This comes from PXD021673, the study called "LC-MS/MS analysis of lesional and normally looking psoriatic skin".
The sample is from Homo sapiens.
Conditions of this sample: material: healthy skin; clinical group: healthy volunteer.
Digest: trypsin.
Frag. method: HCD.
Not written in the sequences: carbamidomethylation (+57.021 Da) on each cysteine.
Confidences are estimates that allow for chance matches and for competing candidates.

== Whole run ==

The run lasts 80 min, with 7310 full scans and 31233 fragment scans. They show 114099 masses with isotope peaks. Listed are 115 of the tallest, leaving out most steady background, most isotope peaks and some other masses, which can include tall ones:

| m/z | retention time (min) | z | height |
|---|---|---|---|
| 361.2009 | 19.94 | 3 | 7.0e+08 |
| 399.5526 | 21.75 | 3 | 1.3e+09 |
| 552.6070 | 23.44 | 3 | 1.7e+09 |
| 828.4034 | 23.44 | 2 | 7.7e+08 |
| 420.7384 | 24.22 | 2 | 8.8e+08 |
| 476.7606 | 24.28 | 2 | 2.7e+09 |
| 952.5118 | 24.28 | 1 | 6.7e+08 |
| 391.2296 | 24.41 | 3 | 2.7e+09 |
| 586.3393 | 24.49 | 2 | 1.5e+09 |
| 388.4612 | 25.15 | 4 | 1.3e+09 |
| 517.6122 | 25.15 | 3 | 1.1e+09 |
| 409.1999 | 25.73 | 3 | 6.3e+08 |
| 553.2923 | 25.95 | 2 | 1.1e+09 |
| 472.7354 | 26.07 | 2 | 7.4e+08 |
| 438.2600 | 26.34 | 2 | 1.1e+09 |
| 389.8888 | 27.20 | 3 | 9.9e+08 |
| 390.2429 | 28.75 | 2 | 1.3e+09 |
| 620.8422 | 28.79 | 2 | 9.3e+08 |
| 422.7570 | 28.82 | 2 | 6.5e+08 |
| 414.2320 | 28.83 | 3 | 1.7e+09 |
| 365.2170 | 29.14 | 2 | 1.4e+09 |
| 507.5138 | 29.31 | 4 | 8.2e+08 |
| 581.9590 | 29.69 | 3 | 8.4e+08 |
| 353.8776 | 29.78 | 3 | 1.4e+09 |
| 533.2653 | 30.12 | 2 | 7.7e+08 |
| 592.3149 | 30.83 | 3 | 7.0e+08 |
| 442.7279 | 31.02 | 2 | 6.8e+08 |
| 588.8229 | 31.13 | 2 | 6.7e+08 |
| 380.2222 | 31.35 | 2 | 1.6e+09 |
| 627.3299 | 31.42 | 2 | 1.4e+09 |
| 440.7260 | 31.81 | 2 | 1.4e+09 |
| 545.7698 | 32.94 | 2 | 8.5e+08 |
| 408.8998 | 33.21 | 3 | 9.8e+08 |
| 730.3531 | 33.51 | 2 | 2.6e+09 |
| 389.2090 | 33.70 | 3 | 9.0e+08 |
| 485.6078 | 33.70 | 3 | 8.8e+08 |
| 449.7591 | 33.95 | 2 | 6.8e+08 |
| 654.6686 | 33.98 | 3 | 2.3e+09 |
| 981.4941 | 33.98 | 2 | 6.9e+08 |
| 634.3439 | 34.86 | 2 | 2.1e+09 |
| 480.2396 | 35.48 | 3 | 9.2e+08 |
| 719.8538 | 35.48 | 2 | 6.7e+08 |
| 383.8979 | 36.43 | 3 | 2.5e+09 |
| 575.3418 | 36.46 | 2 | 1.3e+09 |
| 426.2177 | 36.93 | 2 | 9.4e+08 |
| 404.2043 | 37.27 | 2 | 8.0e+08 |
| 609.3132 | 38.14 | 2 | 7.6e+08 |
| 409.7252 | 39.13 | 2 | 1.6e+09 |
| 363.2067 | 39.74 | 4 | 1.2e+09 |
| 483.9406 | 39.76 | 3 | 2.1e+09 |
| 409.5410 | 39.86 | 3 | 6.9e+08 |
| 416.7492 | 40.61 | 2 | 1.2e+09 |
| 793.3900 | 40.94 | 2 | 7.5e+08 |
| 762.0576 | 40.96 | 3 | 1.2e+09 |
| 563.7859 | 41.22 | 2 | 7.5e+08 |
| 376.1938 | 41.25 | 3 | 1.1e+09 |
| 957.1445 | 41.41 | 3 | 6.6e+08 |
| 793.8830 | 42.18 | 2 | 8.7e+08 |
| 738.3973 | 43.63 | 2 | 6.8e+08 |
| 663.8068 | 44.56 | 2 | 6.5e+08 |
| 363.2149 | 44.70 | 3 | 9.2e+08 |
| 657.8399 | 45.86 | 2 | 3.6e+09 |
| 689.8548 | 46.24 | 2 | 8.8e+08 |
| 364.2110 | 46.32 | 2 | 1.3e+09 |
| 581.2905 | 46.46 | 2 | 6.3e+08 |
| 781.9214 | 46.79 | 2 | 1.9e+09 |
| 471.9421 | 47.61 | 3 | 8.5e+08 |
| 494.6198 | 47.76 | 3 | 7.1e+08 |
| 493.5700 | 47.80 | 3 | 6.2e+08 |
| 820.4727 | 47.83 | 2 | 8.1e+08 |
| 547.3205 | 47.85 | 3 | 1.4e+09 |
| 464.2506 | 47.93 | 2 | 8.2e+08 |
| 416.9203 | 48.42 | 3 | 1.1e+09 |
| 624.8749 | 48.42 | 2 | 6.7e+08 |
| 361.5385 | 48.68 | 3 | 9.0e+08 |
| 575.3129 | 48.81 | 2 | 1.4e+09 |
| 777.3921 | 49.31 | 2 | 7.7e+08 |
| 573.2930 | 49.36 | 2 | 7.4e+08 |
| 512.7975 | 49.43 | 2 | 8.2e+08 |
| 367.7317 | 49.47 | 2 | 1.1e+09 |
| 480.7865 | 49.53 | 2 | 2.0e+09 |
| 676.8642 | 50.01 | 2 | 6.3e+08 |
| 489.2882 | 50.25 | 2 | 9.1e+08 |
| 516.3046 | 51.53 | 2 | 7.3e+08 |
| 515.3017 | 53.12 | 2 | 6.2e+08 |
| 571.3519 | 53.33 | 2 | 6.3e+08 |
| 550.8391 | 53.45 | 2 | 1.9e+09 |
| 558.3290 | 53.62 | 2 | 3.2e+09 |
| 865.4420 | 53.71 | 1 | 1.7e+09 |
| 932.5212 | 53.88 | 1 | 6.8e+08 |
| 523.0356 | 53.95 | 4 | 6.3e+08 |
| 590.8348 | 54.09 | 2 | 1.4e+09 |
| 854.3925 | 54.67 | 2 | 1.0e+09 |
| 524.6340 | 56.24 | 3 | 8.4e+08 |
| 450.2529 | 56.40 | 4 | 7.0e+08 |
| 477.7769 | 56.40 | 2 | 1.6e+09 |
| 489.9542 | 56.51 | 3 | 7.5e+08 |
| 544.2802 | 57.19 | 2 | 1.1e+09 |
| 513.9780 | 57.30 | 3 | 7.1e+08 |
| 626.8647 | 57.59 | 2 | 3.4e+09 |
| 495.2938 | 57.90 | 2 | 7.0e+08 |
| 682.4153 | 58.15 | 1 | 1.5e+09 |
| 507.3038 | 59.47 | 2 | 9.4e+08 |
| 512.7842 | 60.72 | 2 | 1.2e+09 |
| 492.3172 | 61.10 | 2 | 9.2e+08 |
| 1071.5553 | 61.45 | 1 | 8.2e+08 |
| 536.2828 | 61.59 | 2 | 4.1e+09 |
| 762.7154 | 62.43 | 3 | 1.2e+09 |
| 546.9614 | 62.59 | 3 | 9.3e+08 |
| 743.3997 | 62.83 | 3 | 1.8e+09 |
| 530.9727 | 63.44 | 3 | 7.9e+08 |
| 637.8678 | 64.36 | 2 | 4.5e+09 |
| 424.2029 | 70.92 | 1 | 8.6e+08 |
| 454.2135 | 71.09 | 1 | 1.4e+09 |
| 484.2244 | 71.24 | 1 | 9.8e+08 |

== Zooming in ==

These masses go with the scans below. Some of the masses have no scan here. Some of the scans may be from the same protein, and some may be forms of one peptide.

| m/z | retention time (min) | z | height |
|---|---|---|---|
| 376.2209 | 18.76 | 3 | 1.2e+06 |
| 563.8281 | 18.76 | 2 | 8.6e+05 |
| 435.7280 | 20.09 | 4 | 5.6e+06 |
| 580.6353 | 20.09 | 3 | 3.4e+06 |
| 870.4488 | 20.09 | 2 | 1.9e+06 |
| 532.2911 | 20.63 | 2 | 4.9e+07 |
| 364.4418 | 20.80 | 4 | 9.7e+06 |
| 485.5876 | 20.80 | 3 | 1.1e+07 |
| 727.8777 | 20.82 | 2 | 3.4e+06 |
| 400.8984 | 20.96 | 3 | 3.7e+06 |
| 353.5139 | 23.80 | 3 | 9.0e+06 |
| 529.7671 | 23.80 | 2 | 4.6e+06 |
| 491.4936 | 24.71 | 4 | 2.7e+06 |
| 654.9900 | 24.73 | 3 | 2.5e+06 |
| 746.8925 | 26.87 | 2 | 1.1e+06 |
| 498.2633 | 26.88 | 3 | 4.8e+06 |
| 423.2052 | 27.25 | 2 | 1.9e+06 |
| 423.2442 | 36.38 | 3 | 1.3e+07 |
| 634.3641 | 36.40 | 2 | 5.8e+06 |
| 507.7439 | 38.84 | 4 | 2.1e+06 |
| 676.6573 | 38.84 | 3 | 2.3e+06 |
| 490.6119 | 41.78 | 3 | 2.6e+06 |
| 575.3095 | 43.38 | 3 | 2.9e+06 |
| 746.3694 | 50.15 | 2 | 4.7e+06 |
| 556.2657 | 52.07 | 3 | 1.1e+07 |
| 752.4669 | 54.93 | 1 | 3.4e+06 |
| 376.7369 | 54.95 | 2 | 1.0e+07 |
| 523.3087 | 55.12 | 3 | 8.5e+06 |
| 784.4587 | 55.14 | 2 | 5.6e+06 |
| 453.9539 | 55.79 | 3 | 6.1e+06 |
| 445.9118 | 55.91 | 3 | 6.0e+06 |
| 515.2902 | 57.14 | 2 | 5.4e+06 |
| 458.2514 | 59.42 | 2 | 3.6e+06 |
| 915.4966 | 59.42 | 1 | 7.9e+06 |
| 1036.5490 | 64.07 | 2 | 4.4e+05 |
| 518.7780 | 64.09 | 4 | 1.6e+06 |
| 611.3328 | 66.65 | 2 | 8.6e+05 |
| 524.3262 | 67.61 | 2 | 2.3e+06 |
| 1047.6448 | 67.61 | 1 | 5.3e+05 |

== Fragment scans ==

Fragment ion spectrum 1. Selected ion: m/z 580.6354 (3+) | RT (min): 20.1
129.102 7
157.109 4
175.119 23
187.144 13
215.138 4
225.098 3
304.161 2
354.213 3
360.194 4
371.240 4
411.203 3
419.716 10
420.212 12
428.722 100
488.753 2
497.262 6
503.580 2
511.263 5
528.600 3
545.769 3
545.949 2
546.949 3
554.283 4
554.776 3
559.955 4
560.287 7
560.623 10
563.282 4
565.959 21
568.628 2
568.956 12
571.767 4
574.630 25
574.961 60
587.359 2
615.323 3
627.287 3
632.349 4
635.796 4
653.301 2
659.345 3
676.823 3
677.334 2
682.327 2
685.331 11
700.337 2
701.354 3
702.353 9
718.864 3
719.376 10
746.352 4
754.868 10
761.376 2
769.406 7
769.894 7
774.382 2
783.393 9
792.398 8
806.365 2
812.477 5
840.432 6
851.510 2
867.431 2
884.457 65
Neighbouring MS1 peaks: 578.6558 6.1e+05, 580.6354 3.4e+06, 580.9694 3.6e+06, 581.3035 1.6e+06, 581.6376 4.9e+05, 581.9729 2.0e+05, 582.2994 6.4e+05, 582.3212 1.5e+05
Marked peaks:
m/z 157.109: y(1)-H2O+
m/z 175.119: y(1)+
m/z 187.144: a(2)+
m/z 215.138: b(2)+
m/z 225.098: HS internal
m/z 304.161: y(2)+
m/z 354.213: b(3)-NH3+
m/z 360.194: y(6)++
m/z 371.240: b(3)+
m/z 419.716: y(7)-H2O++
m/z 420.212: y(7)-NH3++
m/z 428.722: y(7)++
m/z 511.263: b(9)++
m/z 545.769: b(10)-H2O++
m/z 546.949: y(14)+++
m/z 554.776: b(10)++
m/z 571.767: y(10)++
m/z 574.630: parent-H2O+++
m/z 574.961: parent-NH3+++
m/z 615.323: y(5)-NH3+
m/z 627.287: y(11)-NH3++
m/z 632.349: y(5)+
m/z 635.796: y(11)++
m/z 676.823: y(12)-NH3++
m/z 685.331: y(12)++
m/z 702.353: y(6)-NH3+
m/z 718.864: b(13)++
m/z 719.376: y(6)+
m/z 754.868: y(13)-NH3++
m/z 774.382: b(14)-H2O++
m/z 783.393: b(14)++
m/z 867.431: b(8)-NH3+
m/z 884.457: b(8)+
Hits:
* TLRVQGNDHSATRER (prob. 0.99)

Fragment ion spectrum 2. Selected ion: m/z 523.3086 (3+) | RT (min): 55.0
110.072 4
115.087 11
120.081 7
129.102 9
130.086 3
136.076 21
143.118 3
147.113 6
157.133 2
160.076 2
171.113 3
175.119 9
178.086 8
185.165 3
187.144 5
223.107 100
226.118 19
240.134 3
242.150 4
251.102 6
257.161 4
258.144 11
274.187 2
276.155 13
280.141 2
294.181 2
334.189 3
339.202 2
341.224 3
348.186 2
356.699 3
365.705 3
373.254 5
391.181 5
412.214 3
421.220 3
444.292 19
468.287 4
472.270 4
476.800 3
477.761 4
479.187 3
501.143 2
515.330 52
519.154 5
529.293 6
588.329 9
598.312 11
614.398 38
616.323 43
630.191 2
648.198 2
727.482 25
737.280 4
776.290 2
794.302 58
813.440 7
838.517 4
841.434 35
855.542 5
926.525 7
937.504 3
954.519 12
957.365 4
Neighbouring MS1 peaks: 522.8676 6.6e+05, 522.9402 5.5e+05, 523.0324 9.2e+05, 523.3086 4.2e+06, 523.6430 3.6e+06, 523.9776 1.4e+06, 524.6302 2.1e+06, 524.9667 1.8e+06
Marked peaks:
m/z 143.118: VA-CO internal
m/z 171.113: VA internal
m/z 175.119: y(1)+
m/z 226.118: PQ internal
m/z 242.150: QL internal
m/z 257.161: y(2)-NH3+
m/z 274.187: y(2)+
m/z 339.202: PQL internal
m/z 348.186: b(7)-H2O++
m/z 373.254: y(3)+
m/z 412.214: b(8)-H2O++
m/z 421.220: b(8)++
m/z 444.292: y(4)+
m/z 468.287: y(9)-NH3++
m/z 472.270: b(4)+
m/z 476.800: y(9)++
m/z 477.761: b(9)++
m/z 515.330: y(5)+
m/z 529.293: b(5)+
m/z 588.329: a(6)+
m/z 598.312: b(6)-H2O+
m/z 614.398: y(6)+
m/z 616.323: b(6)+
m/z 727.482: y(7)+
m/z 813.440: a(8)+
m/z 838.517: y(8)-NH3+
m/z 841.434: b(8)+
m/z 855.542: y(8)+
m/z 926.525: a(9)+
m/z 954.519: b(9)+
Hits:
* RALMGSPQLVAAVVR (prob. 0.99)

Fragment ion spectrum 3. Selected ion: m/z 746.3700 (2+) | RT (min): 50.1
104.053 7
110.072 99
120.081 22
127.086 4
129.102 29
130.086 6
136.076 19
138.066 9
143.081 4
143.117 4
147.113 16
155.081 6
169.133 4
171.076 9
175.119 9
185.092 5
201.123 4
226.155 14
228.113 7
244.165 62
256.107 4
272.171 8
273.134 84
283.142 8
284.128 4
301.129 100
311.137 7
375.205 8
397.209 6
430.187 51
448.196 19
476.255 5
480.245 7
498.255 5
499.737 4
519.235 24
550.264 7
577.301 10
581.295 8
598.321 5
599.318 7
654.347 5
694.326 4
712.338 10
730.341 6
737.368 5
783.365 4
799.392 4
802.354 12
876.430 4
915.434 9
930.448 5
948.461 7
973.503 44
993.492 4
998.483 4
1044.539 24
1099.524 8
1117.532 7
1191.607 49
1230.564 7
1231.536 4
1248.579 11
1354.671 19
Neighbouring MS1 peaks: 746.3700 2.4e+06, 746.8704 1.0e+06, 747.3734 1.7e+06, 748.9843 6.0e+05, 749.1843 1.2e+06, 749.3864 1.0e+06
Marked peaks:
m/z 104.053: Imm-M
m/z 110.072: Imm-H
m/z 120.081: Imm-F
m/z 129.102: y(1)-H2O+
m/z 130.086: y(1)-NH3+
m/z 136.076: Imm-Y
m/z 147.113: y(1)+
m/z 226.155: y(2)-H2O+
m/z 244.165: y(2)+
m/z 273.134: a(2)+
m/z 283.142: YF-CO internal
m/z 301.129: b(2)+
m/z 311.137: YF internal
m/z 375.205: y(3)+
m/z 397.209: PEGL internal
m/z 430.187: b(3)-H2O+
m/z 448.196: b(3)+
m/z 476.255: y(4)+
m/z 498.255: PEGLT internal
m/z 499.737: b(9)-H2O++
m/z 519.235: b(4)+
m/z 550.264: b(10)-H2O++
m/z 577.301: y(5)+
m/z 737.368: parent-H2O++
m/z 802.354: b(7)+
m/z 915.434: b(8)+
m/z 973.503: y(9)+
m/z 1044.539: y(10)+
m/z 1099.524: b(10)-H2O+
m/z 1117.532: b(10)+
m/z 1191.607: y(11)+
m/z 1230.564: b(11)-H2O+
m/z 1248.579: b(11)+
m/z 1354.671: y(12)+
Hits:
* HYFAPEGLTTMPK (prob. 0.99)

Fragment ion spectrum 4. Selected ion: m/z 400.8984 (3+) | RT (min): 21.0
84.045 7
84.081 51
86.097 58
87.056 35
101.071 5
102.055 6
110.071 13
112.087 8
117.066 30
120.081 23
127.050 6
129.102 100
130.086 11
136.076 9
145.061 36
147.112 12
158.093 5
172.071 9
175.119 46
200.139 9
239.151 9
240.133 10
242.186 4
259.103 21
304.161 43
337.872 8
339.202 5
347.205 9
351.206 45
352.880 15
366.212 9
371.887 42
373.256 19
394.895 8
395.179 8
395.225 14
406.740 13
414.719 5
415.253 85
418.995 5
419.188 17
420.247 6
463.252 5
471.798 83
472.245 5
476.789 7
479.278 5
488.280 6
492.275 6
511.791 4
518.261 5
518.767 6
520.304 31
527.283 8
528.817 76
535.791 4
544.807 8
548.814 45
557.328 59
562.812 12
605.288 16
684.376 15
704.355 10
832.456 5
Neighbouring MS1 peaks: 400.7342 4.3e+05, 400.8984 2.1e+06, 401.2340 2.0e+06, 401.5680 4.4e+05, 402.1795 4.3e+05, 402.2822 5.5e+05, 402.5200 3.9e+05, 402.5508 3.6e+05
Marked peaks:
m/z 84.081: Imm-K-NH3
m/z 86.097: Imm-L/I
m/z 87.056: Imm-N
m/z 112.087: Imm-R-NH3
m/z 117.066: a(2)+
m/z 127.050: b(2)-H2O+
m/z 145.061: b(2)+
m/z 158.093: y(1)-NH3+
m/z 172.071: GN internal
m/z 175.119: y(1)+
m/z 242.186: LK internal
m/z 259.103: b(3)+
m/z 351.206: y(6)++
m/z 352.880: y(9)+++
m/z 371.887: y(10)+++
m/z 373.256: y(3)+
m/z 394.895: parent-H2O+++
m/z 395.225: parent-NH3+++
m/z 406.740: y(7)-NH3++
m/z 414.719: b(8)++
m/z 415.253: y(7)++
m/z 471.798: y(8)++
m/z 488.280: y(4)+
m/z 520.304: y(9)-NH3++
m/z 528.817: y(9)++
m/z 548.814: y(10)-NH3++
m/z 557.328: y(10)++
m/z 684.376: y(6)-NH3+
Hits:
* SGNLKGRDVVR (prob. 0.99)

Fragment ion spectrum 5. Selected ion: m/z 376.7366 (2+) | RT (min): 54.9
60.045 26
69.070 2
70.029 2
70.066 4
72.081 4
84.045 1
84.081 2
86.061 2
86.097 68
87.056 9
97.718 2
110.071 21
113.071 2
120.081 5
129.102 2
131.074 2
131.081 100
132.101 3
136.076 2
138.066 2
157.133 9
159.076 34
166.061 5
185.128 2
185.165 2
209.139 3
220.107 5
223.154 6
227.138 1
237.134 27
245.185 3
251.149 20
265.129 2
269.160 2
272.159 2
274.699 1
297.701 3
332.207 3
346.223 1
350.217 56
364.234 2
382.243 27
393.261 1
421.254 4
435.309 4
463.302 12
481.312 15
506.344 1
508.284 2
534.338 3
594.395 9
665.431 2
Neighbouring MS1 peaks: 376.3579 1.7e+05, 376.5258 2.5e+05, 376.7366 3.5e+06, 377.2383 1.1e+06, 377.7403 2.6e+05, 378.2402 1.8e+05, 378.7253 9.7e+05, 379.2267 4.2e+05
Marked peaks:
m/z 60.045: a(1)+
m/z 72.081: Imm-V
m/z 86.097: Imm-L/I
m/z 110.071: Imm-H
m/z 131.081: a(2)+
m/z 132.101: y(1)+
m/z 157.133: AI-CO internal
m/z 159.076: b(2)+
m/z 185.128: AI internal
m/z 209.139: VH-CO internal
m/z 223.154: HL-CO internal
m/z 237.134: VH internal
m/z 245.185: y(2)+
m/z 251.149: HL internal
m/z 272.159: b(3)+
m/z 297.701: y(5)++
m/z 350.217: IVH internal
m/z 364.234: y(3)-H2O+
m/z 382.243: y(3)+
m/z 421.254: AIVH internal
m/z 463.302: y(4)-H2O+
m/z 481.312: y(4)+
m/z 508.284: b(5)+
m/z 594.395: y(5)+
m/z 665.431: y(6)+
Hits:
* SAIVHLI (prob. 0.99)

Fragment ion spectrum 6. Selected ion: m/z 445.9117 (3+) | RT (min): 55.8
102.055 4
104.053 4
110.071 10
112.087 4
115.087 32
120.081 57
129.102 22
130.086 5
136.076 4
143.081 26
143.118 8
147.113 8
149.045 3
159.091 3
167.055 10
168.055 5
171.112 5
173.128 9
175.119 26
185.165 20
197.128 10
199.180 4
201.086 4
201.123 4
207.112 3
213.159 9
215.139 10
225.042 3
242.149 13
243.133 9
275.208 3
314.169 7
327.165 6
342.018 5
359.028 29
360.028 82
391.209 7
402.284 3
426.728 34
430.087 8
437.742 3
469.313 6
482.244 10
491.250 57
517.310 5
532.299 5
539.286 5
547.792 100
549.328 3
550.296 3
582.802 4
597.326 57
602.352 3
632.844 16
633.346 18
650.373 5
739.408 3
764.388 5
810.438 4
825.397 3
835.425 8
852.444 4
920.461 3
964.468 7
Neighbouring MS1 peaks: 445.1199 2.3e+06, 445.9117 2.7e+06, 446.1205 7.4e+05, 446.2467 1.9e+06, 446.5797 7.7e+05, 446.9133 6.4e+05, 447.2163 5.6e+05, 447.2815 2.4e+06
Marked peaks:
m/z 102.055: Imm-E
m/z 104.053: Imm-M
m/z 112.087: Imm-R-NH3
m/z 115.087: a(2)+
m/z 120.081: Imm-F
m/z 143.081: b(2)+
m/z 143.118: AV-CO internal
m/z 171.112: AV internal
m/z 175.119: y(1)+
m/z 185.165: VL-CO internal
m/z 201.086: EA internal
m/z 213.159: VL internal
m/z 215.139: LE-CO internal
m/z 242.149: b(3)+
m/z 243.133: LE internal
m/z 314.169: LEA internal
m/z 391.209: y(6)++
m/z 426.728: y(7)++
m/z 482.244: y(8)-H2O++
m/z 491.250: y(8)++
m/z 532.299: y(4)-NH3+
m/z 547.792: y(9)++
m/z 549.328: y(4)+
m/z 597.326: y(10)++
m/z 632.844: y(11)++
m/z 633.346: y(5)-NH3+
m/z 650.373: y(5)+
m/z 764.388: y(6)-NH3+
m/z 835.425: y(7)-NH3+
m/z 852.444: y(7)+
m/z 964.468: y(8)-NH3+
Hits:
* AAVLEAMTAFRR (prob. 0.99)

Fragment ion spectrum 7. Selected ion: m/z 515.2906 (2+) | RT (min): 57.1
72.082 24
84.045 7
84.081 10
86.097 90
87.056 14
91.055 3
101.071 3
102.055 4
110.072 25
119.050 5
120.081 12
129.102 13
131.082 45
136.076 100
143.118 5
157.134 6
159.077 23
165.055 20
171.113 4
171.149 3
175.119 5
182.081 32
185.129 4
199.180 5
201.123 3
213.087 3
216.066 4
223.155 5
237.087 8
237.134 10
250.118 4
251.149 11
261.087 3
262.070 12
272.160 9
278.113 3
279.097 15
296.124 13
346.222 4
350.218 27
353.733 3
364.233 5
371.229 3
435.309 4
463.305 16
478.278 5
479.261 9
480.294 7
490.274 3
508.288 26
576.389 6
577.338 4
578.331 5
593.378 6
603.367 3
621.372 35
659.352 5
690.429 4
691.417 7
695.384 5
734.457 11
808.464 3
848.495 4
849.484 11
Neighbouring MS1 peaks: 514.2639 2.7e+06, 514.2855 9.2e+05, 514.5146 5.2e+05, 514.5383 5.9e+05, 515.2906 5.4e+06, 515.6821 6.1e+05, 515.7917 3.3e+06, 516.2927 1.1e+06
Against scan 5, the neutral mass is about 277.11 Da heavier. The peaks in common include scan 5's b(2)+, b(3)+ and b(5)+. Shifted by that mass: that scan's y(3)+ to 659.352 (y(5)+ here).
Marked peaks:
m/z 72.082: Imm-V
m/z 86.097: Imm-L/I
m/z 87.056: Imm-N
m/z 110.072: Imm-H
m/z 131.082: a(2)+
m/z 136.076: Imm-Y
m/z 157.134: AI-CO internal
m/z 159.077: b(2)+
m/z 182.081: y(1)+
m/z 185.129: AI internal
m/z 223.155: HL-CO internal
m/z 237.134: VH internal
m/z 251.149: HL internal
m/z 272.160: b(3)+
m/z 278.113: y(2)-H2O+
m/z 279.097: y(2)-NH3+
m/z 296.124: y(2)+
m/z 350.218: IVH internal
m/z 364.233: HLI internal
m/z 371.229: b(4)+
m/z 463.305: IVHL internal
m/z 478.278: HLIN internal
m/z 480.294: a(5)+
m/z 490.274: b(5)-H2O+
m/z 508.288: b(5)+
m/z 593.378: a(6)+
m/z 603.367: b(6)-H2O+
m/z 621.372: b(6)+
m/z 659.352: y(5)+
m/z 734.457: b(7)+
m/z 848.495: b(8)+
Hits:
* SAIVHLINY (prob. 0.99)

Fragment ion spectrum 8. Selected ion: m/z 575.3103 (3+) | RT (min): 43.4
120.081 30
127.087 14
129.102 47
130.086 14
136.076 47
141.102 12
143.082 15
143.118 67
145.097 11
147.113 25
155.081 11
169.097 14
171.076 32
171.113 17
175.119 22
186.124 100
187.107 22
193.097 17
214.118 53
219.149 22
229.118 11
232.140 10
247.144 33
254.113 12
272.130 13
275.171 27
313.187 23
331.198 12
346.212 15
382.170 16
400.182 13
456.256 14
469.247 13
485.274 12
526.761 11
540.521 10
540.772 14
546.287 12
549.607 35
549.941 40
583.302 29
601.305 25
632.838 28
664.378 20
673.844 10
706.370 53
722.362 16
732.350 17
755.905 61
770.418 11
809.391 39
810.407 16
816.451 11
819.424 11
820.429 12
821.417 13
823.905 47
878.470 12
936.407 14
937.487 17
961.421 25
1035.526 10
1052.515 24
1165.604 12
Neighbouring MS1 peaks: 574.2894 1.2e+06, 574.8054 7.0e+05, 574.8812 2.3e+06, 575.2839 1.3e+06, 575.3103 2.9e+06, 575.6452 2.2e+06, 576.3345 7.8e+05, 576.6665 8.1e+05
Marked peaks:
m/z 120.081: Imm-F
m/z 129.102: y(1)-H2O+
m/z 130.086: y(1)-NH3+
m/z 147.113: y(1)+
m/z 186.124: a(2)+
m/z 214.118: b(2)+
m/z 313.187: b(3)+
m/z 346.212: VVF internal
m/z 469.247: y(9)++
m/z 526.761: y(10)++
m/z 583.302: y(11)++
m/z 632.838: y(12)++
m/z 673.844: b(13)-H2O++
m/z 706.370: y(13)++
m/z 722.362: y(7)+
m/z 755.905: y(14)++
m/z 809.391: y(8)+
m/z 937.487: y(9)+
m/z 1052.515: y(10)+
m/z 1165.604: y(11)+
Hits:
* NVVFVIDKSGSMSGRK (prob. 0.99)

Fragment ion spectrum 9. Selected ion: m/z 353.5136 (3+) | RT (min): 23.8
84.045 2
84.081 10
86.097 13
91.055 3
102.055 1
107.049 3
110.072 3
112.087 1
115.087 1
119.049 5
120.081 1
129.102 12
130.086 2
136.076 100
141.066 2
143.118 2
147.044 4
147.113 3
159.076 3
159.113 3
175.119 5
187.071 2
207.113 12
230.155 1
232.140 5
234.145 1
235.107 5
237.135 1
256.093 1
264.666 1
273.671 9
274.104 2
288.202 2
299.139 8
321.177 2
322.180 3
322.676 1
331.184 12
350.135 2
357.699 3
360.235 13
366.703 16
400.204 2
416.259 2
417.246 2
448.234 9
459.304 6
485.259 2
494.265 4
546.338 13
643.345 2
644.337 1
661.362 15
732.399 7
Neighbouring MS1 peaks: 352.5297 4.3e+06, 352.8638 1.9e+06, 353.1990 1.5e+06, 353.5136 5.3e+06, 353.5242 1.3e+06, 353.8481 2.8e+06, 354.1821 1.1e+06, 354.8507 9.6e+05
Marked peaks:
m/z 84.081: Imm-K-NH3
m/z 112.087: Imm-R-NH3
m/z 136.076: Imm-Y
m/z 159.076: AD-CO internal
m/z 175.119: y(1)+
m/z 187.071: AD internal
m/z 207.113: YA-CO internal
m/z 230.155: y(4)++
m/z 232.140: y(2)+
m/z 235.107: YA internal
m/z 256.093: ADS-H2O internal
m/z 264.666: y(5)-H2O++
m/z 273.671: y(5)++
m/z 274.104: ADS internal
m/z 299.139: a(2)+
m/z 322.180: y(6)-H2O++
m/z 331.184: y(6)++
m/z 350.135: YAD internal
m/z 357.699: y(7)-H2O++
m/z 360.235: y(3)+
m/z 366.703: y(7)++
m/z 448.234: y(8)++
m/z 459.304: y(4)+
m/z 546.338: y(5)+
m/z 644.337: y(6)-NH3+
m/z 661.362: y(6)+
m/z 732.399: y(7)+
Hits:
* YYADSVKGR (prob. 0.99)

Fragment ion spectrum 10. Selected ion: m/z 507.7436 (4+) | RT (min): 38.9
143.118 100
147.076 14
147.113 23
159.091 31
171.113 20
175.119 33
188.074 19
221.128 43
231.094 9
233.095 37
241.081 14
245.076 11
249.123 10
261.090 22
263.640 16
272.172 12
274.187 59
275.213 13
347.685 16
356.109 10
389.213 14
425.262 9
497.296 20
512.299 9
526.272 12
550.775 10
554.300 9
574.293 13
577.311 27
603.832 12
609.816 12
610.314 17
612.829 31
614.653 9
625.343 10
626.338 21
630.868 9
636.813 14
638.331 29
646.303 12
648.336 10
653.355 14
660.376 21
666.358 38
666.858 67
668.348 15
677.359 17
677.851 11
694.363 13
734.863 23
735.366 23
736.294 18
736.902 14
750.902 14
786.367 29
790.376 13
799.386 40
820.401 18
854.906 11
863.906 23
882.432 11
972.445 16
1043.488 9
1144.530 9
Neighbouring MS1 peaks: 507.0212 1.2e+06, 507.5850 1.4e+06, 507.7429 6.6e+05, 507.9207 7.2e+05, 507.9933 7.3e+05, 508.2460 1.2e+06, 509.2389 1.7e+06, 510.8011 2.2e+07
Marked peaks:
m/z 143.118: a(2)+
m/z 147.113: y(1)+
m/z 171.113: b(2)+
m/z 497.296: y(8)++
m/z 577.311: y(9)++
m/z 612.829: y(10)++
m/z 668.348: y(11)-H2O++
m/z 734.863: y(12)++
m/z 735.366: y(12)++ 13C
m/z 790.376: y(13)-H2O++
m/z 799.386: y(13)++
m/z 854.906: y(14)-H2O++
m/z 863.906: y(14)++
Hits:
* GIMEEDEACGRQYTLKK (prob. 0.99)

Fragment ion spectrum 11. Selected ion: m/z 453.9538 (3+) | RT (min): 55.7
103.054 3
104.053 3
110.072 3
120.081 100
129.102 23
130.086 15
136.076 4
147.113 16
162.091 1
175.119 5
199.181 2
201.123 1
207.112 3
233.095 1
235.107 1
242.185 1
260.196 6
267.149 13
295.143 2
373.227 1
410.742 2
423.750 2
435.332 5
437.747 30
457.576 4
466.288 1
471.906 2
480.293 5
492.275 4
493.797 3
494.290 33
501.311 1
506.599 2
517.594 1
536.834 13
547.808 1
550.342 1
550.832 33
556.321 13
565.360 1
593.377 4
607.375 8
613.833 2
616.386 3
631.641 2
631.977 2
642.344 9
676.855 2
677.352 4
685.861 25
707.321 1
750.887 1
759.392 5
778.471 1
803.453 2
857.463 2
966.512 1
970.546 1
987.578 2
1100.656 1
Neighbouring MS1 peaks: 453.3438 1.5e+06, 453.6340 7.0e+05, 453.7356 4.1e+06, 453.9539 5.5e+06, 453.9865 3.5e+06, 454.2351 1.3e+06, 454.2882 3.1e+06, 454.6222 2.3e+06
Marked peaks:
m/z 129.102: y(1)-H2O+
m/z 130.086: y(1)-NH3+
m/z 136.076: Imm-Y
m/z 147.113: y(1)+
m/z 242.185: y(2)-H2O+
m/z 260.196: y(2)+
m/z 373.227: b(6)++
m/z 437.747: b(7)++
m/z 466.288: b(4)-NH3+
m/z 494.290: b(8)++
m/z 550.832: b(9)++
m/z 565.360: b(5)-NH3+
m/z 593.377: y(10)-H2O++
m/z 607.375: b(10)++
m/z 778.471: y(6)+
m/z 857.463: b(7)-NH3+
m/z 970.546: b(8)-NH3+
m/z 987.578: b(8)+
m/z 1100.656: b(9)+
Hits:
* RRLGVYELLLK (prob. 0.99)

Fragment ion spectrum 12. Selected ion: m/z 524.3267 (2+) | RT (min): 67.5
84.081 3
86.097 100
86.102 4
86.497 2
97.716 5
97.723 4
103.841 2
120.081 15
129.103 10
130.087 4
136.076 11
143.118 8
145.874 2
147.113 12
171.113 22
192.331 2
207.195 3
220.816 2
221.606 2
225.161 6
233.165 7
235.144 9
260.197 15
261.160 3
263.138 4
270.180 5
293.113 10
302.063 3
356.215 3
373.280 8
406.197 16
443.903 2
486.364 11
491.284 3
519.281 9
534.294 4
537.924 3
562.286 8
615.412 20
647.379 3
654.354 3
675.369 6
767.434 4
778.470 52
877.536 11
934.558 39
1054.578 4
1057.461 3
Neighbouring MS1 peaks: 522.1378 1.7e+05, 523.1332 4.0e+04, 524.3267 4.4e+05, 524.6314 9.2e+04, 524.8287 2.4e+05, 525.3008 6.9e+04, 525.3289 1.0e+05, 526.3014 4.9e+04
Compared with scan 11, this peptide measures about 312.20 Da lighter. Recurring here: scan 11's y(1)+, y(2)+ and y(6)+. Shifted by that mass: scan 11's b(8)+ to 675.369 (b(6)+ here).
Marked peaks:
m/z 84.081: Imm-K-NH3
m/z 86.097: Imm-L/I
m/z 129.103: y(1)-H2O+
m/z 130.087: y(1)-NH3+
m/z 136.076: Imm-Y
m/z 143.118: a(2)+
m/z 147.113: y(1)+
m/z 171.113: b(2)+
m/z 235.144: VY-CO internal
m/z 260.197: y(2)+
m/z 263.138: VY internal
m/z 270.180: b(3)+
m/z 293.113: YE internal
m/z 356.215: ELL internal
m/z 373.280: y(3)+
m/z 406.197: YEL internal
m/z 486.364: y(4)+
m/z 519.281: YELL internal
m/z 534.294: a(5)+
m/z 562.286: b(5)+
m/z 615.412: y(5)+
m/z 647.379: a(6)+
m/z 675.369: b(6)+
m/z 778.470: y(6)+
m/z 877.536: y(7)+
m/z 934.558: y(8)+
Hits:
* LGVYELLLK (prob. 0.99)

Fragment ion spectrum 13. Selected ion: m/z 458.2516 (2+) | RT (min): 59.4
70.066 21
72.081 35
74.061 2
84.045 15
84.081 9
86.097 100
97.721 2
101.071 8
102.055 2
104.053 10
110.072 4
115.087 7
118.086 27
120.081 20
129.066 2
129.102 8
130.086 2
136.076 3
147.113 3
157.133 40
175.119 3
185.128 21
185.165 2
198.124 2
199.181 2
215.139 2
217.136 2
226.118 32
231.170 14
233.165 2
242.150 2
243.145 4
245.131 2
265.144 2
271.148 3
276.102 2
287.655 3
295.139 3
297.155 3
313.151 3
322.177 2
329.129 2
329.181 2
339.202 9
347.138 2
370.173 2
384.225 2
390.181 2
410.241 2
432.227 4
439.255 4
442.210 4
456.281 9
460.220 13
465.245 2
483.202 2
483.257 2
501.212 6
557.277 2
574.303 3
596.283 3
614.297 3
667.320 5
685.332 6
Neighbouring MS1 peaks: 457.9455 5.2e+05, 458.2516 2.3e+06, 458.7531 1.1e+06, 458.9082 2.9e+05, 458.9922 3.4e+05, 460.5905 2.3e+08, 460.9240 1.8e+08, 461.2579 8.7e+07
Marked peaks:
m/z 70.066: Imm-P
m/z 72.081: Imm-V
m/z 84.045: Imm-Q-NH3
m/z 86.097: Imm-L/I
m/z 101.071: Imm-Q
m/z 104.053: Imm-M
m/z 118.086: y(1)+
m/z 157.133: a(2)+
m/z 185.128: b(2)+
m/z 198.124: PQ-CO internal
m/z 217.136: LM-CO internal
m/z 226.118: PQ internal
m/z 231.170: y(2)+
m/z 242.150: QL internal
m/z 245.131: LM internal
m/z 276.102: MGS internal
m/z 295.139: SPQ-H2O internal
m/z 313.151: SPQ internal
m/z 339.202: PQL internal
m/z 370.173: GSPQ internal
m/z 432.227: a(5)+
m/z 439.255: y(4)-NH3+
m/z 442.210: b(5)-H2O+
m/z 456.281: y(4)+
m/z 460.220: b(5)+
m/z 557.277: b(6)+
m/z 667.320: b(7)-H2O+
m/z 685.332: b(7)+
Hits:
* ALMGSPQLV (prob. 0.98)

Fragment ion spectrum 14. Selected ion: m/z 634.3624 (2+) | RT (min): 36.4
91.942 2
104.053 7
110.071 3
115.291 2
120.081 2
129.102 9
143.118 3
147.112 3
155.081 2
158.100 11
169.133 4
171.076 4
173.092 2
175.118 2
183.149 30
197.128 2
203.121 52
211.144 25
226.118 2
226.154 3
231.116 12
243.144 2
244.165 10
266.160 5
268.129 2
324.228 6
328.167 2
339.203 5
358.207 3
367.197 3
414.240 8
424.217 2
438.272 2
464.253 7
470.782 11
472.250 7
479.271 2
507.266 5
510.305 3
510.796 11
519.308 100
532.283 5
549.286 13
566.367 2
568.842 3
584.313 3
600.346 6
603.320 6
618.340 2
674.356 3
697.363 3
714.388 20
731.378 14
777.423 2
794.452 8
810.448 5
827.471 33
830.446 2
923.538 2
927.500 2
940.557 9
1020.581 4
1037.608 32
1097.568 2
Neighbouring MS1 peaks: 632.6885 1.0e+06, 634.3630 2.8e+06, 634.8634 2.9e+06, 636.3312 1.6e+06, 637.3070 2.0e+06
Marked peaks:
m/z 104.053: Imm-M
m/z 129.102: y(1)-H2O+
m/z 147.112: y(1)+
m/z 169.133: VP-CO internal
m/z 183.149: PL-CO internal
m/z 197.128: VP internal
m/z 203.121: a(2)+
m/z 211.144: PL internal
m/z 226.154: y(2)-H2O+
m/z 231.116: b(2)+
m/z 243.144: NK internal
m/z 244.165: y(2)+
m/z 324.228: PLL internal
m/z 328.167: b(3)+
m/z 358.207: y(3)+
m/z 414.240: y(7)++
m/z 438.272: PLLN internal
m/z 470.782: y(8)++
m/z 472.250: y(4)+
m/z 510.796: y(9)-NH3++
m/z 519.308: y(9)++
m/z 566.367: PLLNK internal
m/z 568.842: y(10)++
m/z 600.346: y(5)+
m/z 697.363: y(6)-NH3+
m/z 714.388: y(6)+
m/z 810.448: y(7)-NH3+
m/z 827.471: y(7)+
m/z 940.557: y(8)+
m/z 1020.581: y(9)-NH3+
m/z 1037.608: y(9)+
Hits:
* MVPLLNKNNPK (prob. 0.99)

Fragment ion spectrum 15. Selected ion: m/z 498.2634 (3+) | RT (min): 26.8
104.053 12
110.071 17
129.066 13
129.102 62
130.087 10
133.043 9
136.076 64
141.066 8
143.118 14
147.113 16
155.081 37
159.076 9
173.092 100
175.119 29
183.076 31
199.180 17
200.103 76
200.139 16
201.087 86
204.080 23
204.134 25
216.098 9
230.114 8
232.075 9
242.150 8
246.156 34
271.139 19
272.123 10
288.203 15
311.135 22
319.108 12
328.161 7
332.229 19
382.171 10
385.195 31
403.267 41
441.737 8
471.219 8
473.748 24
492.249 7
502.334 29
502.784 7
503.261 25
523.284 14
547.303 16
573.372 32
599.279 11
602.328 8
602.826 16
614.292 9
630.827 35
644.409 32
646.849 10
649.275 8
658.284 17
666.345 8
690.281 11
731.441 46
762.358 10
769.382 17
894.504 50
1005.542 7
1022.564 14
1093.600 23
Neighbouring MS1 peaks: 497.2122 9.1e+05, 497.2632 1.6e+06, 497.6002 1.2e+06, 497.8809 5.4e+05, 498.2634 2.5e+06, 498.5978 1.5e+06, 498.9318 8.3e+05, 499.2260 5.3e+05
Marked peaks:
m/z 129.102: y(1)-H2O+
m/z 130.087: y(1)-NH3+
m/z 136.076: Imm-Y
m/z 141.066: SA-H2O internal
m/z 147.113: y(1)+
m/z 159.076: SA internal
m/z 173.092: a(2)+
m/z 183.076: b(2)-H2O+
m/z 200.103: AQ internal
m/z 200.139: AK internal
m/z 201.087: b(2)+
m/z 204.134: y(2)+
m/z 230.114: SAA internal
m/z 242.150: AAV internal
m/z 271.139: AQA internal
m/z 272.123: b(3)+
m/z 328.161: QAQ internal
m/z 332.229: y(3)+
m/z 382.171: b(4)-H2O+
m/z 403.267: y(4)+
m/z 471.219: b(5)+
m/z 502.334: y(5)+
m/z 502.784: y(10)-H2O++
m/z 547.303: y(11)++
m/z 573.372: y(6)+
m/z 599.279: b(6)+
m/z 602.328: y(12)-H2O++
m/z 644.409: y(7)+
m/z 646.849: y(13)++
m/z 731.441: y(8)+
m/z 894.504: y(9)+
m/z 1005.542: y(10)-NH3+
m/z 1022.564: y(10)+
m/z 1093.600: y(11)+
Hits:
* AEAQAQYSAAVAKGK (prob. 0.99)

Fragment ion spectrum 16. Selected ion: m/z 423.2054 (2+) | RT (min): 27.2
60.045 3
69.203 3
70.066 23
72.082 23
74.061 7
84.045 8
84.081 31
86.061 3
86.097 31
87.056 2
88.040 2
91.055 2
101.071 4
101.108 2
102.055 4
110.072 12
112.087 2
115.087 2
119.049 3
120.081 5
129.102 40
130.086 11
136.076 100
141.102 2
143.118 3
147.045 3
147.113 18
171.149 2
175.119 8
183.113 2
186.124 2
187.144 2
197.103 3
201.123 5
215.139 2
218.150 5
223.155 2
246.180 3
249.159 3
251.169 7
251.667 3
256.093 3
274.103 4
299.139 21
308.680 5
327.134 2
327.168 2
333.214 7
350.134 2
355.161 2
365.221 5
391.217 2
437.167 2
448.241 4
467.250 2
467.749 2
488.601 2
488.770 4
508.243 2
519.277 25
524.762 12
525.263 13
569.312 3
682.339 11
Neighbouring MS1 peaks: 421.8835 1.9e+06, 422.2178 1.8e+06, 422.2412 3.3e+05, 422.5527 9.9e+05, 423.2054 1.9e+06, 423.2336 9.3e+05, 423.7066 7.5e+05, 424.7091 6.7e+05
Against scan 9, this peptide measures about 213.12 Da lighter. Shifted by that mass: scan 9's y(3)+ to 147.113 (y(1)+ here), y(4)+ to 246.180 (y(2)+ here), y(5)+ to 333.214 (y(3)+ here), y(6)+ to 448.241 (y(4)+ here), y(7)+ to 519.277 (y(5)+ here).
Marked peaks:
m/z 60.045: Imm-S
m/z 72.082: Imm-V
m/z 84.081: Imm-K-NH3
m/z 88.040: Imm-D
m/z 101.108: Imm-K
m/z 129.102: y(1)-H2O+
m/z 130.086: y(1)-NH3+
m/z 136.076: Imm-Y
m/z 147.113: y(1)+
m/z 246.180: y(2)+
m/z 256.093: ADS-H2O internal
m/z 274.103: ADS internal
m/z 299.139: a(2)+
m/z 327.134: b(2)+
m/z 333.214: y(3)+
m/z 350.134: YAD internal
m/z 437.167: YADS internal
m/z 448.241: y(4)+
m/z 519.277: y(5)+
m/z 682.339: y(6)+
Hits:
* YYADSVK (prob. 0.99)

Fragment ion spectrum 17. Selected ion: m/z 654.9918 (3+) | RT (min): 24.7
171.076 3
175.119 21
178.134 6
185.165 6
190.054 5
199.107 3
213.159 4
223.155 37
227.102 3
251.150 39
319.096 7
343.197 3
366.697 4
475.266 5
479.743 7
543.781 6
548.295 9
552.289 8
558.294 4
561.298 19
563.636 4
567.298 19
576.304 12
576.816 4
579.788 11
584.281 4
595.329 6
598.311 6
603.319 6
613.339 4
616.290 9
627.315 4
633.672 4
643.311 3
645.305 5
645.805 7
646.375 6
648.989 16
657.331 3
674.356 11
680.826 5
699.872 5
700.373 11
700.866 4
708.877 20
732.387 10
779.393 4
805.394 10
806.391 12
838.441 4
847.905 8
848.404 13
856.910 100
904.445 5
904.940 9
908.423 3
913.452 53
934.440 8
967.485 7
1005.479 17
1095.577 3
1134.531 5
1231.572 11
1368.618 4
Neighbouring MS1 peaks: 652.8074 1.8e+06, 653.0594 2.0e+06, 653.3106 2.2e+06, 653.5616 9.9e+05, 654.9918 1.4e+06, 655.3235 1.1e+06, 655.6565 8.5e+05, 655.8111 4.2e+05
Marked peaks:
m/z 175.119: y(1)+
m/z 199.107: PE-CO internal
m/z 223.155: a(2)+
m/z 227.102: PE internal
m/z 251.150: b(2)+
m/z 366.697: b(6)++
m/z 475.266: y(4)+
m/z 479.743: b(8)++
m/z 579.788: b(10)++
m/z 595.329: b(5)+
m/z 603.319: y(5)+
m/z 616.290: y(11)++
m/z 645.305: b(11)++
m/z 645.805: b(11)++ 13C
m/z 648.989: parent-H2O+++
m/z 657.331: y(6)-NH3+
m/z 674.356: y(6)+
m/z 680.826: b(12)++
m/z 732.387: b(6)+
m/z 805.394: y(7)+
m/z 806.391: y(14)++
m/z 847.905: y(15)-H2O++
m/z 848.404: y(15)-NH3++
m/z 856.910: y(15)++
m/z 904.445: y(16)-H2O++
m/z 904.940: y(16)-NH3++
m/z 913.452: y(16)++
m/z 934.440: y(8)+
m/z 1005.479: y(9)+
m/z 1134.531: y(10)+
m/z 1231.572: y(11)+
m/z 1368.618: y(12)+
Hits:
* HLTSRHPEAEMAQNSVR (prob. 0.99)

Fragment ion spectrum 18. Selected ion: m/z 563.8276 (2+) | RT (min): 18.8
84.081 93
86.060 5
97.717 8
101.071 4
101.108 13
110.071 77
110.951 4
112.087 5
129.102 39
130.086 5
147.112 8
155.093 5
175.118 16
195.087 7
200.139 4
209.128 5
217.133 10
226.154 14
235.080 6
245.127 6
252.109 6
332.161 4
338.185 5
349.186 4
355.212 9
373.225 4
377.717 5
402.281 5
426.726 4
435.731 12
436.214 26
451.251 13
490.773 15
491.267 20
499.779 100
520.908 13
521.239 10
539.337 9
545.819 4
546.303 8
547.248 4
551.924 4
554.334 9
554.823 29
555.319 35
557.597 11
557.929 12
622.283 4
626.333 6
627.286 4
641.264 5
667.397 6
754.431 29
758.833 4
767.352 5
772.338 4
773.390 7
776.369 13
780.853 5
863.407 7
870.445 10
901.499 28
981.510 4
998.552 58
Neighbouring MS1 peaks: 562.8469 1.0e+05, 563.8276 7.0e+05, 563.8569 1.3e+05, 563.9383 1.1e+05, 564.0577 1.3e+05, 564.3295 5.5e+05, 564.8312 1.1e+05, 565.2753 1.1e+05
Marked peaks:
m/z 84.081: Imm-K-NH3
m/z 101.071: Imm-Q
m/z 101.108: a(1)+
m/z 110.071: Imm-H
m/z 112.087: Imm-R-NH3
m/z 129.102: y(1)-H2O+
m/z 130.086: y(1)-NH3+
m/z 147.112: y(1)+
m/z 209.128: b(2)-NH3+
m/z 217.133: PF-CO internal
m/z 226.154: b(2)+
m/z 245.127: PF internal
m/z 332.161: PFS internal
m/z 355.212: b(3)-H2O+
m/z 373.225: b(3)+
m/z 377.717: y(6)++
m/z 402.281: y(3)+
m/z 451.251: y(7)++
m/z 490.773: b(8)++
m/z 491.267: y(8)-NH3++
m/z 499.779: y(8)++
m/z 539.337: y(4)+
m/z 554.823: parent-H2O++
m/z 555.319: parent-NH3++
m/z 667.397: y(5)+
m/z 754.431: y(6)+
m/z 901.499: y(7)+
m/z 998.552: y(8)+
Hits:
* KPFSQHVRK (prob. 0.99)

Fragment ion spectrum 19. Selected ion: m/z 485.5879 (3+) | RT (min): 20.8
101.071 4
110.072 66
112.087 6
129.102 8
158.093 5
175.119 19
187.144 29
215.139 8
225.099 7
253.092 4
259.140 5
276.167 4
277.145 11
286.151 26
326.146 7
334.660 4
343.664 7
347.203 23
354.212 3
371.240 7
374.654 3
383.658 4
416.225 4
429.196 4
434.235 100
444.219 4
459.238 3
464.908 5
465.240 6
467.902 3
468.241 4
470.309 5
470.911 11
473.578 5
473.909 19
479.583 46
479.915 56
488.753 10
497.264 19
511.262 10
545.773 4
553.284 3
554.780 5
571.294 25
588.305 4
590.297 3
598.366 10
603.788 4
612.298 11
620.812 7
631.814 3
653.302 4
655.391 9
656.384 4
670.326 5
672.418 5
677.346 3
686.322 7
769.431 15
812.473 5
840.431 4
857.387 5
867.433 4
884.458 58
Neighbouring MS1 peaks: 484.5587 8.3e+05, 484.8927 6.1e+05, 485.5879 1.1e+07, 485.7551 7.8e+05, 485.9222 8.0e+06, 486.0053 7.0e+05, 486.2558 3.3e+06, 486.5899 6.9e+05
Relative to scan 1, this peptide measures about 285.14 Da lighter. Recurring here: scan 1's b(2)+, b(3)+, b(8)+, b(9)++, b(10)++ and y(1)+. Moved by the same mass, divided by the ion's charge: that scan's y(5)+ to 347.203 (y(3)+ here), y(6)+ to 434.235 (y(4)+ here), y(7)++ to 286.151 (y(5)++ here), y(10)++ to 429.196 (y(8)++ here).
Marked peaks:
m/z 101.071: Imm-Q
m/z 110.072: Imm-H
m/z 112.087: Imm-R-NH3
m/z 158.093: y(1)-NH3+
m/z 175.119: y(1)+
m/z 187.144: a(2)+
m/z 215.139: b(2)+
m/z 225.099: HS internal
m/z 253.092: DH internal
m/z 259.140: y(2)-NH3+
m/z 276.167: y(2)+
m/z 277.145: y(5)-H2O++
m/z 286.151: y(5)++
m/z 334.660: y(6)-H2O++
m/z 343.664: y(6)++
m/z 347.203: y(3)+
m/z 354.212: b(3)-NH3+
m/z 371.240: b(3)+
m/z 416.225: y(4)-H2O+
m/z 429.196: y(8)++
m/z 434.235: y(4)+
m/z 470.309: b(4)+
m/z 479.583: parent-H2O+++
m/z 479.915: parent-NH3+++
m/z 511.262: b(9)++
m/z 545.773: b(10)-H2O++
m/z 553.284: y(5)-H2O+
m/z 554.780: b(10)++
m/z 571.294: y(5)+
m/z 590.297: b(11)++
m/z 598.366: b(5)+
m/z 612.298: y(11)-NH3++
m/z 620.812: y(11)++
m/z 631.814: b(12)-H2O++
m/z 655.391: b(6)+
m/z 677.346: y(12)++
m/z 686.322: y(6)+
m/z 769.431: b(7)+
m/z 857.387: y(8)+
m/z 867.433: b(8)-NH3+
m/z 884.458: b(8)+
Hits:
* TLRVQGNDHSATR (prob. 0.99)

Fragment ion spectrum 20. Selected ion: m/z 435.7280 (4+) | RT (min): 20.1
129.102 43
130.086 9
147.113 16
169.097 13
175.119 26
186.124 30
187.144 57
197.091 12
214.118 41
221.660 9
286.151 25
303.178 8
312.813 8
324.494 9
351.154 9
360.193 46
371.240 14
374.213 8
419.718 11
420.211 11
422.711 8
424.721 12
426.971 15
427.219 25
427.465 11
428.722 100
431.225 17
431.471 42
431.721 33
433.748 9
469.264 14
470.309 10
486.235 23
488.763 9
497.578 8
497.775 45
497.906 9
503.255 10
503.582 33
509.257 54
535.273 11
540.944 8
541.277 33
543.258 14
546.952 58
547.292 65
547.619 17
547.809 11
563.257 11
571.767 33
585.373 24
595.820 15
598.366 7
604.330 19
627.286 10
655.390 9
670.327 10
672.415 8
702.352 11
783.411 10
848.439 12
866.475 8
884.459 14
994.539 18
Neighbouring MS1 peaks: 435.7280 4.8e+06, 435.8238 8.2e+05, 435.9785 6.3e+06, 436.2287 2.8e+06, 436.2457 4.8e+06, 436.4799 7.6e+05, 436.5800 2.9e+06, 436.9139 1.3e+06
The same neutral mass as scan 1, at another charge and at about the same time. Shared peaks include that scan's b(3)+, b(8)+, y(1)+, y(6)++, y(7)++, y(10)++ and y(14)+++.
Marked peaks:
m/z 175.119: y(1)+
m/z 186.124: b(3)++
m/z 187.144: a(2)+
m/z 286.151: y(7)+++
m/z 324.494: y(8)+++
m/z 360.193: y(6)++
m/z 371.240: b(3)+
m/z 419.718: y(7)-H2O++
m/z 420.211: y(7)-NH3++
m/z 428.722: y(7)++
m/z 431.225: parent-H2O++++
m/z 431.471: parent-NH3++++
m/z 431.721: parent-NH3++++ 13C
m/z 470.309: b(4)+
m/z 486.235: y(8)++
m/z 509.257: y(13)+++
m/z 543.258: y(9)++
m/z 546.952: y(14)+++
m/z 563.257: y(10)-NH3++
m/z 571.767: y(10)++
m/z 598.366: b(5)+
m/z 627.286: y(11)-NH3++
m/z 655.390: b(6)+
m/z 702.352: y(6)-NH3+
m/z 884.459: b(8)+
Hits:
* TLRVQGNDHSATRER (prob. 0.99)

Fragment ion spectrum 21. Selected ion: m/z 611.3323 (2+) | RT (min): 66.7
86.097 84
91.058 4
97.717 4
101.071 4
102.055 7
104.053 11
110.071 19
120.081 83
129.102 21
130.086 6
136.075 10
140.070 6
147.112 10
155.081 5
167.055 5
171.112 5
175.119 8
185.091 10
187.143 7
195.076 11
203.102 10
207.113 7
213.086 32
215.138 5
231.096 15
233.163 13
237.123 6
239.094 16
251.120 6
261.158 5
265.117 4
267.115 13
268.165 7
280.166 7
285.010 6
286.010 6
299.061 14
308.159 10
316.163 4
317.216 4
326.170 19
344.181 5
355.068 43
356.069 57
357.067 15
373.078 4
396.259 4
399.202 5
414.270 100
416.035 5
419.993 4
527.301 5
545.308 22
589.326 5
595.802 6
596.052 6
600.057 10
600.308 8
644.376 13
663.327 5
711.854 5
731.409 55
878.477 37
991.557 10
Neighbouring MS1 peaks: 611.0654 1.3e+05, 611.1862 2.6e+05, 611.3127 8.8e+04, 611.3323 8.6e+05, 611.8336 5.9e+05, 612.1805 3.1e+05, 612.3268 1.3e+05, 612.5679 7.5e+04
Marked peaks:
m/z 86.097: Imm-L/I
m/z 102.055: a(1)+
m/z 104.053: Imm-M
m/z 120.081: Imm-F
m/z 129.102: y(1)-H2O+
m/z 130.086: y(1)-NH3+
m/z 147.112: y(1)+
m/z 155.081: PG internal
m/z 171.112: GL internal
m/z 187.143: TL-CO internal
m/z 203.102: a(2)+
m/z 213.086: b(2)-H2O+
m/z 215.138: TL internal
m/z 231.096: b(2)+
m/z 233.163: LF-CO internal
m/z 261.158: LF internal
m/z 268.165: PGL internal
m/z 317.216: y(3)+
m/z 326.170: b(3)-H2O+
m/z 344.181: b(3)+
m/z 396.259: y(4)-H2O+
m/z 399.202: MPGL internal
m/z 414.270: y(4)+
m/z 545.308: y(5)+
m/z 644.376: y(6)+
m/z 731.409: y(7)+
m/z 878.477: y(8)+
m/z 991.557: y(9)+
Hits:
* ETLFSVMPGLK (prob. 0.99)

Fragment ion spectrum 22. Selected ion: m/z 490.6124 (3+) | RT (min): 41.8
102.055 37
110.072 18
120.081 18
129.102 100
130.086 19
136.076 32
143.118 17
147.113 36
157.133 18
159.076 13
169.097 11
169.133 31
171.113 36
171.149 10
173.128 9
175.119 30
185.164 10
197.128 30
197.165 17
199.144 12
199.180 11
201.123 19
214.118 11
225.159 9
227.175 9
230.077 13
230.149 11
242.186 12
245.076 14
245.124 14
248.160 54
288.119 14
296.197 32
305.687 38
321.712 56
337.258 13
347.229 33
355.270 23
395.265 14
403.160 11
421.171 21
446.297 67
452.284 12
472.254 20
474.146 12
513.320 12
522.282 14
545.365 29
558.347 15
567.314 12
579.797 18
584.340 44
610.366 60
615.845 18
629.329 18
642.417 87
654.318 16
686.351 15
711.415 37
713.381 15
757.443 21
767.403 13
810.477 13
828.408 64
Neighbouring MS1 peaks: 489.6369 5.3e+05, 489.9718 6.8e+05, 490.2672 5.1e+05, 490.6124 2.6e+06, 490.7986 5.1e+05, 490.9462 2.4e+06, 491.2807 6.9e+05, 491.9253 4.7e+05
Marked peaks:
m/z 102.055: Imm-E
m/z 129.102: y(1)-H2O+
m/z 130.086: y(1)-NH3+
m/z 147.113: y(1)+
m/z 169.133: b(3)-H2O++
m/z 171.149: VV-CO internal
m/z 173.128: VT-CO internal
m/z 197.128: PV internal
m/z 199.144: VV internal
m/z 199.180: LL-CO internal
m/z 201.123: VT internal
m/z 225.159: b(2)-NH3+
m/z 227.175: LL internal
m/z 230.077: ND internal
m/z 230.149: y(2)-H2O+
m/z 242.186: b(2)+
m/z 245.076: DE internal
m/z 248.160: y(2)+
m/z 296.197: PVV internal
m/z 321.712: y(6)++
m/z 337.258: b(3)-H2O+
m/z 347.229: y(3)+
m/z 355.270: b(3)+
m/z 395.265: PVVV internal
m/z 446.297: y(4)+
m/z 452.284: b(4)-NH3+
m/z 474.146: NDED internal
m/z 545.365: y(5)+
m/z 567.314: b(5)-NH3+
m/z 584.340: b(5)+
m/z 642.417: y(6)+
m/z 713.381: b(6)+
m/z 757.443: y(7)+
m/z 828.408: b(7)+
Hits:
* KLLNDEDPVVVTK (prob. 0.99)

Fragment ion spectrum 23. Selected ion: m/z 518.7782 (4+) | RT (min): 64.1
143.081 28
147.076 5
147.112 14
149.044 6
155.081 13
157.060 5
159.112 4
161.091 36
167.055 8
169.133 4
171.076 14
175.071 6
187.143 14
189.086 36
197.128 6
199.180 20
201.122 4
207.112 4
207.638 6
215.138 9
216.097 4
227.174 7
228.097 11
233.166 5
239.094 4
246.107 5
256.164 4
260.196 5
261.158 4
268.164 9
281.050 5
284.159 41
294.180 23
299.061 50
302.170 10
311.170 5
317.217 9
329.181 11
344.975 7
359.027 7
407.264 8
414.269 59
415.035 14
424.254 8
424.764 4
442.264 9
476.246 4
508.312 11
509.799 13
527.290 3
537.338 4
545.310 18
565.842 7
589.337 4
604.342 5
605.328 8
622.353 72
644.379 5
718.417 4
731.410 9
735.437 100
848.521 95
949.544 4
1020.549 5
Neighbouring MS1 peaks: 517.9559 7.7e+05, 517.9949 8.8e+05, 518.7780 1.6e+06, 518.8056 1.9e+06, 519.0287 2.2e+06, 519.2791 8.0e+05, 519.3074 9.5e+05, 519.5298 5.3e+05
Against scan 21, this peptide measures about 850.43 Da heavier. Recurring here: that scan's y(1)+, y(3)+, y(4)+, y(5)+, y(6)+ and y(7)+.
Marked peaks:
m/z 147.076: a(2)+
m/z 147.112: y(1)+
m/z 157.060: b(2)-H2O+
m/z 159.112: y(3)++
m/z 175.071: b(2)+
m/z 207.638: y(4)++
m/z 228.097: b(3)-H2O+
m/z 246.107: b(3)+
m/z 260.196: y(2)+
m/z 317.217: y(3)+
m/z 414.269: y(4)+
m/z 545.310: y(5)+
m/z 644.379: y(6)+
m/z 731.410: y(7)+
Hits:
* SSAYKWKETLFSVMPGLK (prob. 0.99)

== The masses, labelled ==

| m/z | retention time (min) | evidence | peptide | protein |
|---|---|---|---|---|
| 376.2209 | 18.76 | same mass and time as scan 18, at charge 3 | KPFSQHVRK | RPL6 |
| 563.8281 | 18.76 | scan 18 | KPFSQHVRK | RPL6 |
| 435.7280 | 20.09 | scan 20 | TLRVQGNDHSATRER | ITIH4 |
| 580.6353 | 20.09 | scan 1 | TLRVQGNDHSATRER | ITIH4 |
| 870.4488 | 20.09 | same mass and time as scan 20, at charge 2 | TLRVQGNDHSATRER | ITIH4 |
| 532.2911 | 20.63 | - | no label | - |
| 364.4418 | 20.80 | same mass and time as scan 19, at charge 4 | TLRVQGNDHSATR | ITIH4 |
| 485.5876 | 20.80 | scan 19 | TLRVQGNDHSATR | ITIH4 |
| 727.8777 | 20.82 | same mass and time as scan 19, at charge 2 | TLRVQGNDHSATR | ITIH4 |
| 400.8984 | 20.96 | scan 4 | SGNLKGRDVVR | ITGB4 |
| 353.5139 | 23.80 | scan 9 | YYADSVKGR | Immunoglobulin alpha-2 heavy chain (P0DOX2) (or a close relative) |
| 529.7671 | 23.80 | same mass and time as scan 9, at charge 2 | YYADSVKGR | Immunoglobulin alpha-2 heavy chain (P0DOX2) (or a close relative) |
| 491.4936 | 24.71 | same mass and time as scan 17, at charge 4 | HLTSRHPEAEMAQNSVR | JUP |
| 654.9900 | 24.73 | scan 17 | HLTSRHPEAEMAQNSVR | JUP |
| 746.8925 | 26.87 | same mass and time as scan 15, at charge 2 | AEAQAQYSAAVAKGK | ITIH4 |
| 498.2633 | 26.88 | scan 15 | AEAQAQYSAAVAKGK | ITIH4 |
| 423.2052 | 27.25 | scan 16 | YYADSVK | Immunoglobulin alpha-2 heavy chain (P0DOX2) (or a close relative) |
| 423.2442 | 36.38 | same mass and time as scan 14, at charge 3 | MVPLLNKNNPK | JUP |
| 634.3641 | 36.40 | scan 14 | MVPLLNKNNPK | JUP |
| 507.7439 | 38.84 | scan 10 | GIMEEDEACGRQYTLKK | JUP |
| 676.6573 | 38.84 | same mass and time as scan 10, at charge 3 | GIMEEDEACGRQYTLKK | JUP |
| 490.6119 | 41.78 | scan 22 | KLLNDEDPVVVTK | JUP |
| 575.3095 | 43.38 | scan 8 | NVVFVIDKSGSMSGRK | ITIH4 |
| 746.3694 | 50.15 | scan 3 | HYFAPEGLTTMPK | ITIH4 |
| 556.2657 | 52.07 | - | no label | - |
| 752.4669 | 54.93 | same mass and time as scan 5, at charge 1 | SAIVHLI | JUP (or a close relative) |
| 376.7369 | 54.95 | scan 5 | SAIVHLI | JUP (or a close relative) |
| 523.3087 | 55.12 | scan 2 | RALMGSPQLVAAVVR | JUP |
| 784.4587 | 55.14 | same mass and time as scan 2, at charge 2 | RALMGSPQLVAAVVR | JUP |
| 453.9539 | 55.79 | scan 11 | RRLGVYELLLK | ITIH4 |
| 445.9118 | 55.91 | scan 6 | AAVLEAMTAFRR | ALAD |
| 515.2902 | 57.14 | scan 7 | SAIVHLINY | JUP |
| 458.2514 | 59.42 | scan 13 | ALMGSPQLV | JUP |
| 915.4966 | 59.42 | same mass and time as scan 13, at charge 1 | ALMGSPQLV | JUP |
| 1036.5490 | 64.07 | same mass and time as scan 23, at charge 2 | SSAYKWKETLFSVMPGLK | ITIH4 |
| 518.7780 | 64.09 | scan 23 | SSAYKWKETLFSVMPGLK | ITIH4 |
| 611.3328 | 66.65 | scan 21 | ETLFSVMPGLK | ITIH4 |
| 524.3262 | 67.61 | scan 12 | LGVYELLLK | ITIH4 |
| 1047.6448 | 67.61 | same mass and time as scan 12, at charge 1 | LGVYELLLK | ITIH4 |

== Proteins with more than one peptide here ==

- Scans 1, 3, 8, 11, 12, 15, 19, 20, 21 and 23: 9 peptides of Inter-alpha-trypsin inhibitor heavy chain H4 (ITIH4, Q14624). These scans cover residues 99-113, 152-162, 261-289, 809-826 and 896-910 of its 930 residues.
- Scans 2, 5, 7, 10, 13, 14, 17 and 22: 8 peptides of Junction plakoglobin (JUP, P14923). These scans cover residues 41-57, 125-133, 149-161, 177-191, 273-283 and 461-477 of its 745 residues. 1 of the peptides could also come from a close relative.
- Scans 9 and 16: 2 peptides of Immunoglobulin alpha-2 heavy chain (P0DOX2). These scans cover residues 58-66 of its 455 residues. Each could also come from a close relative.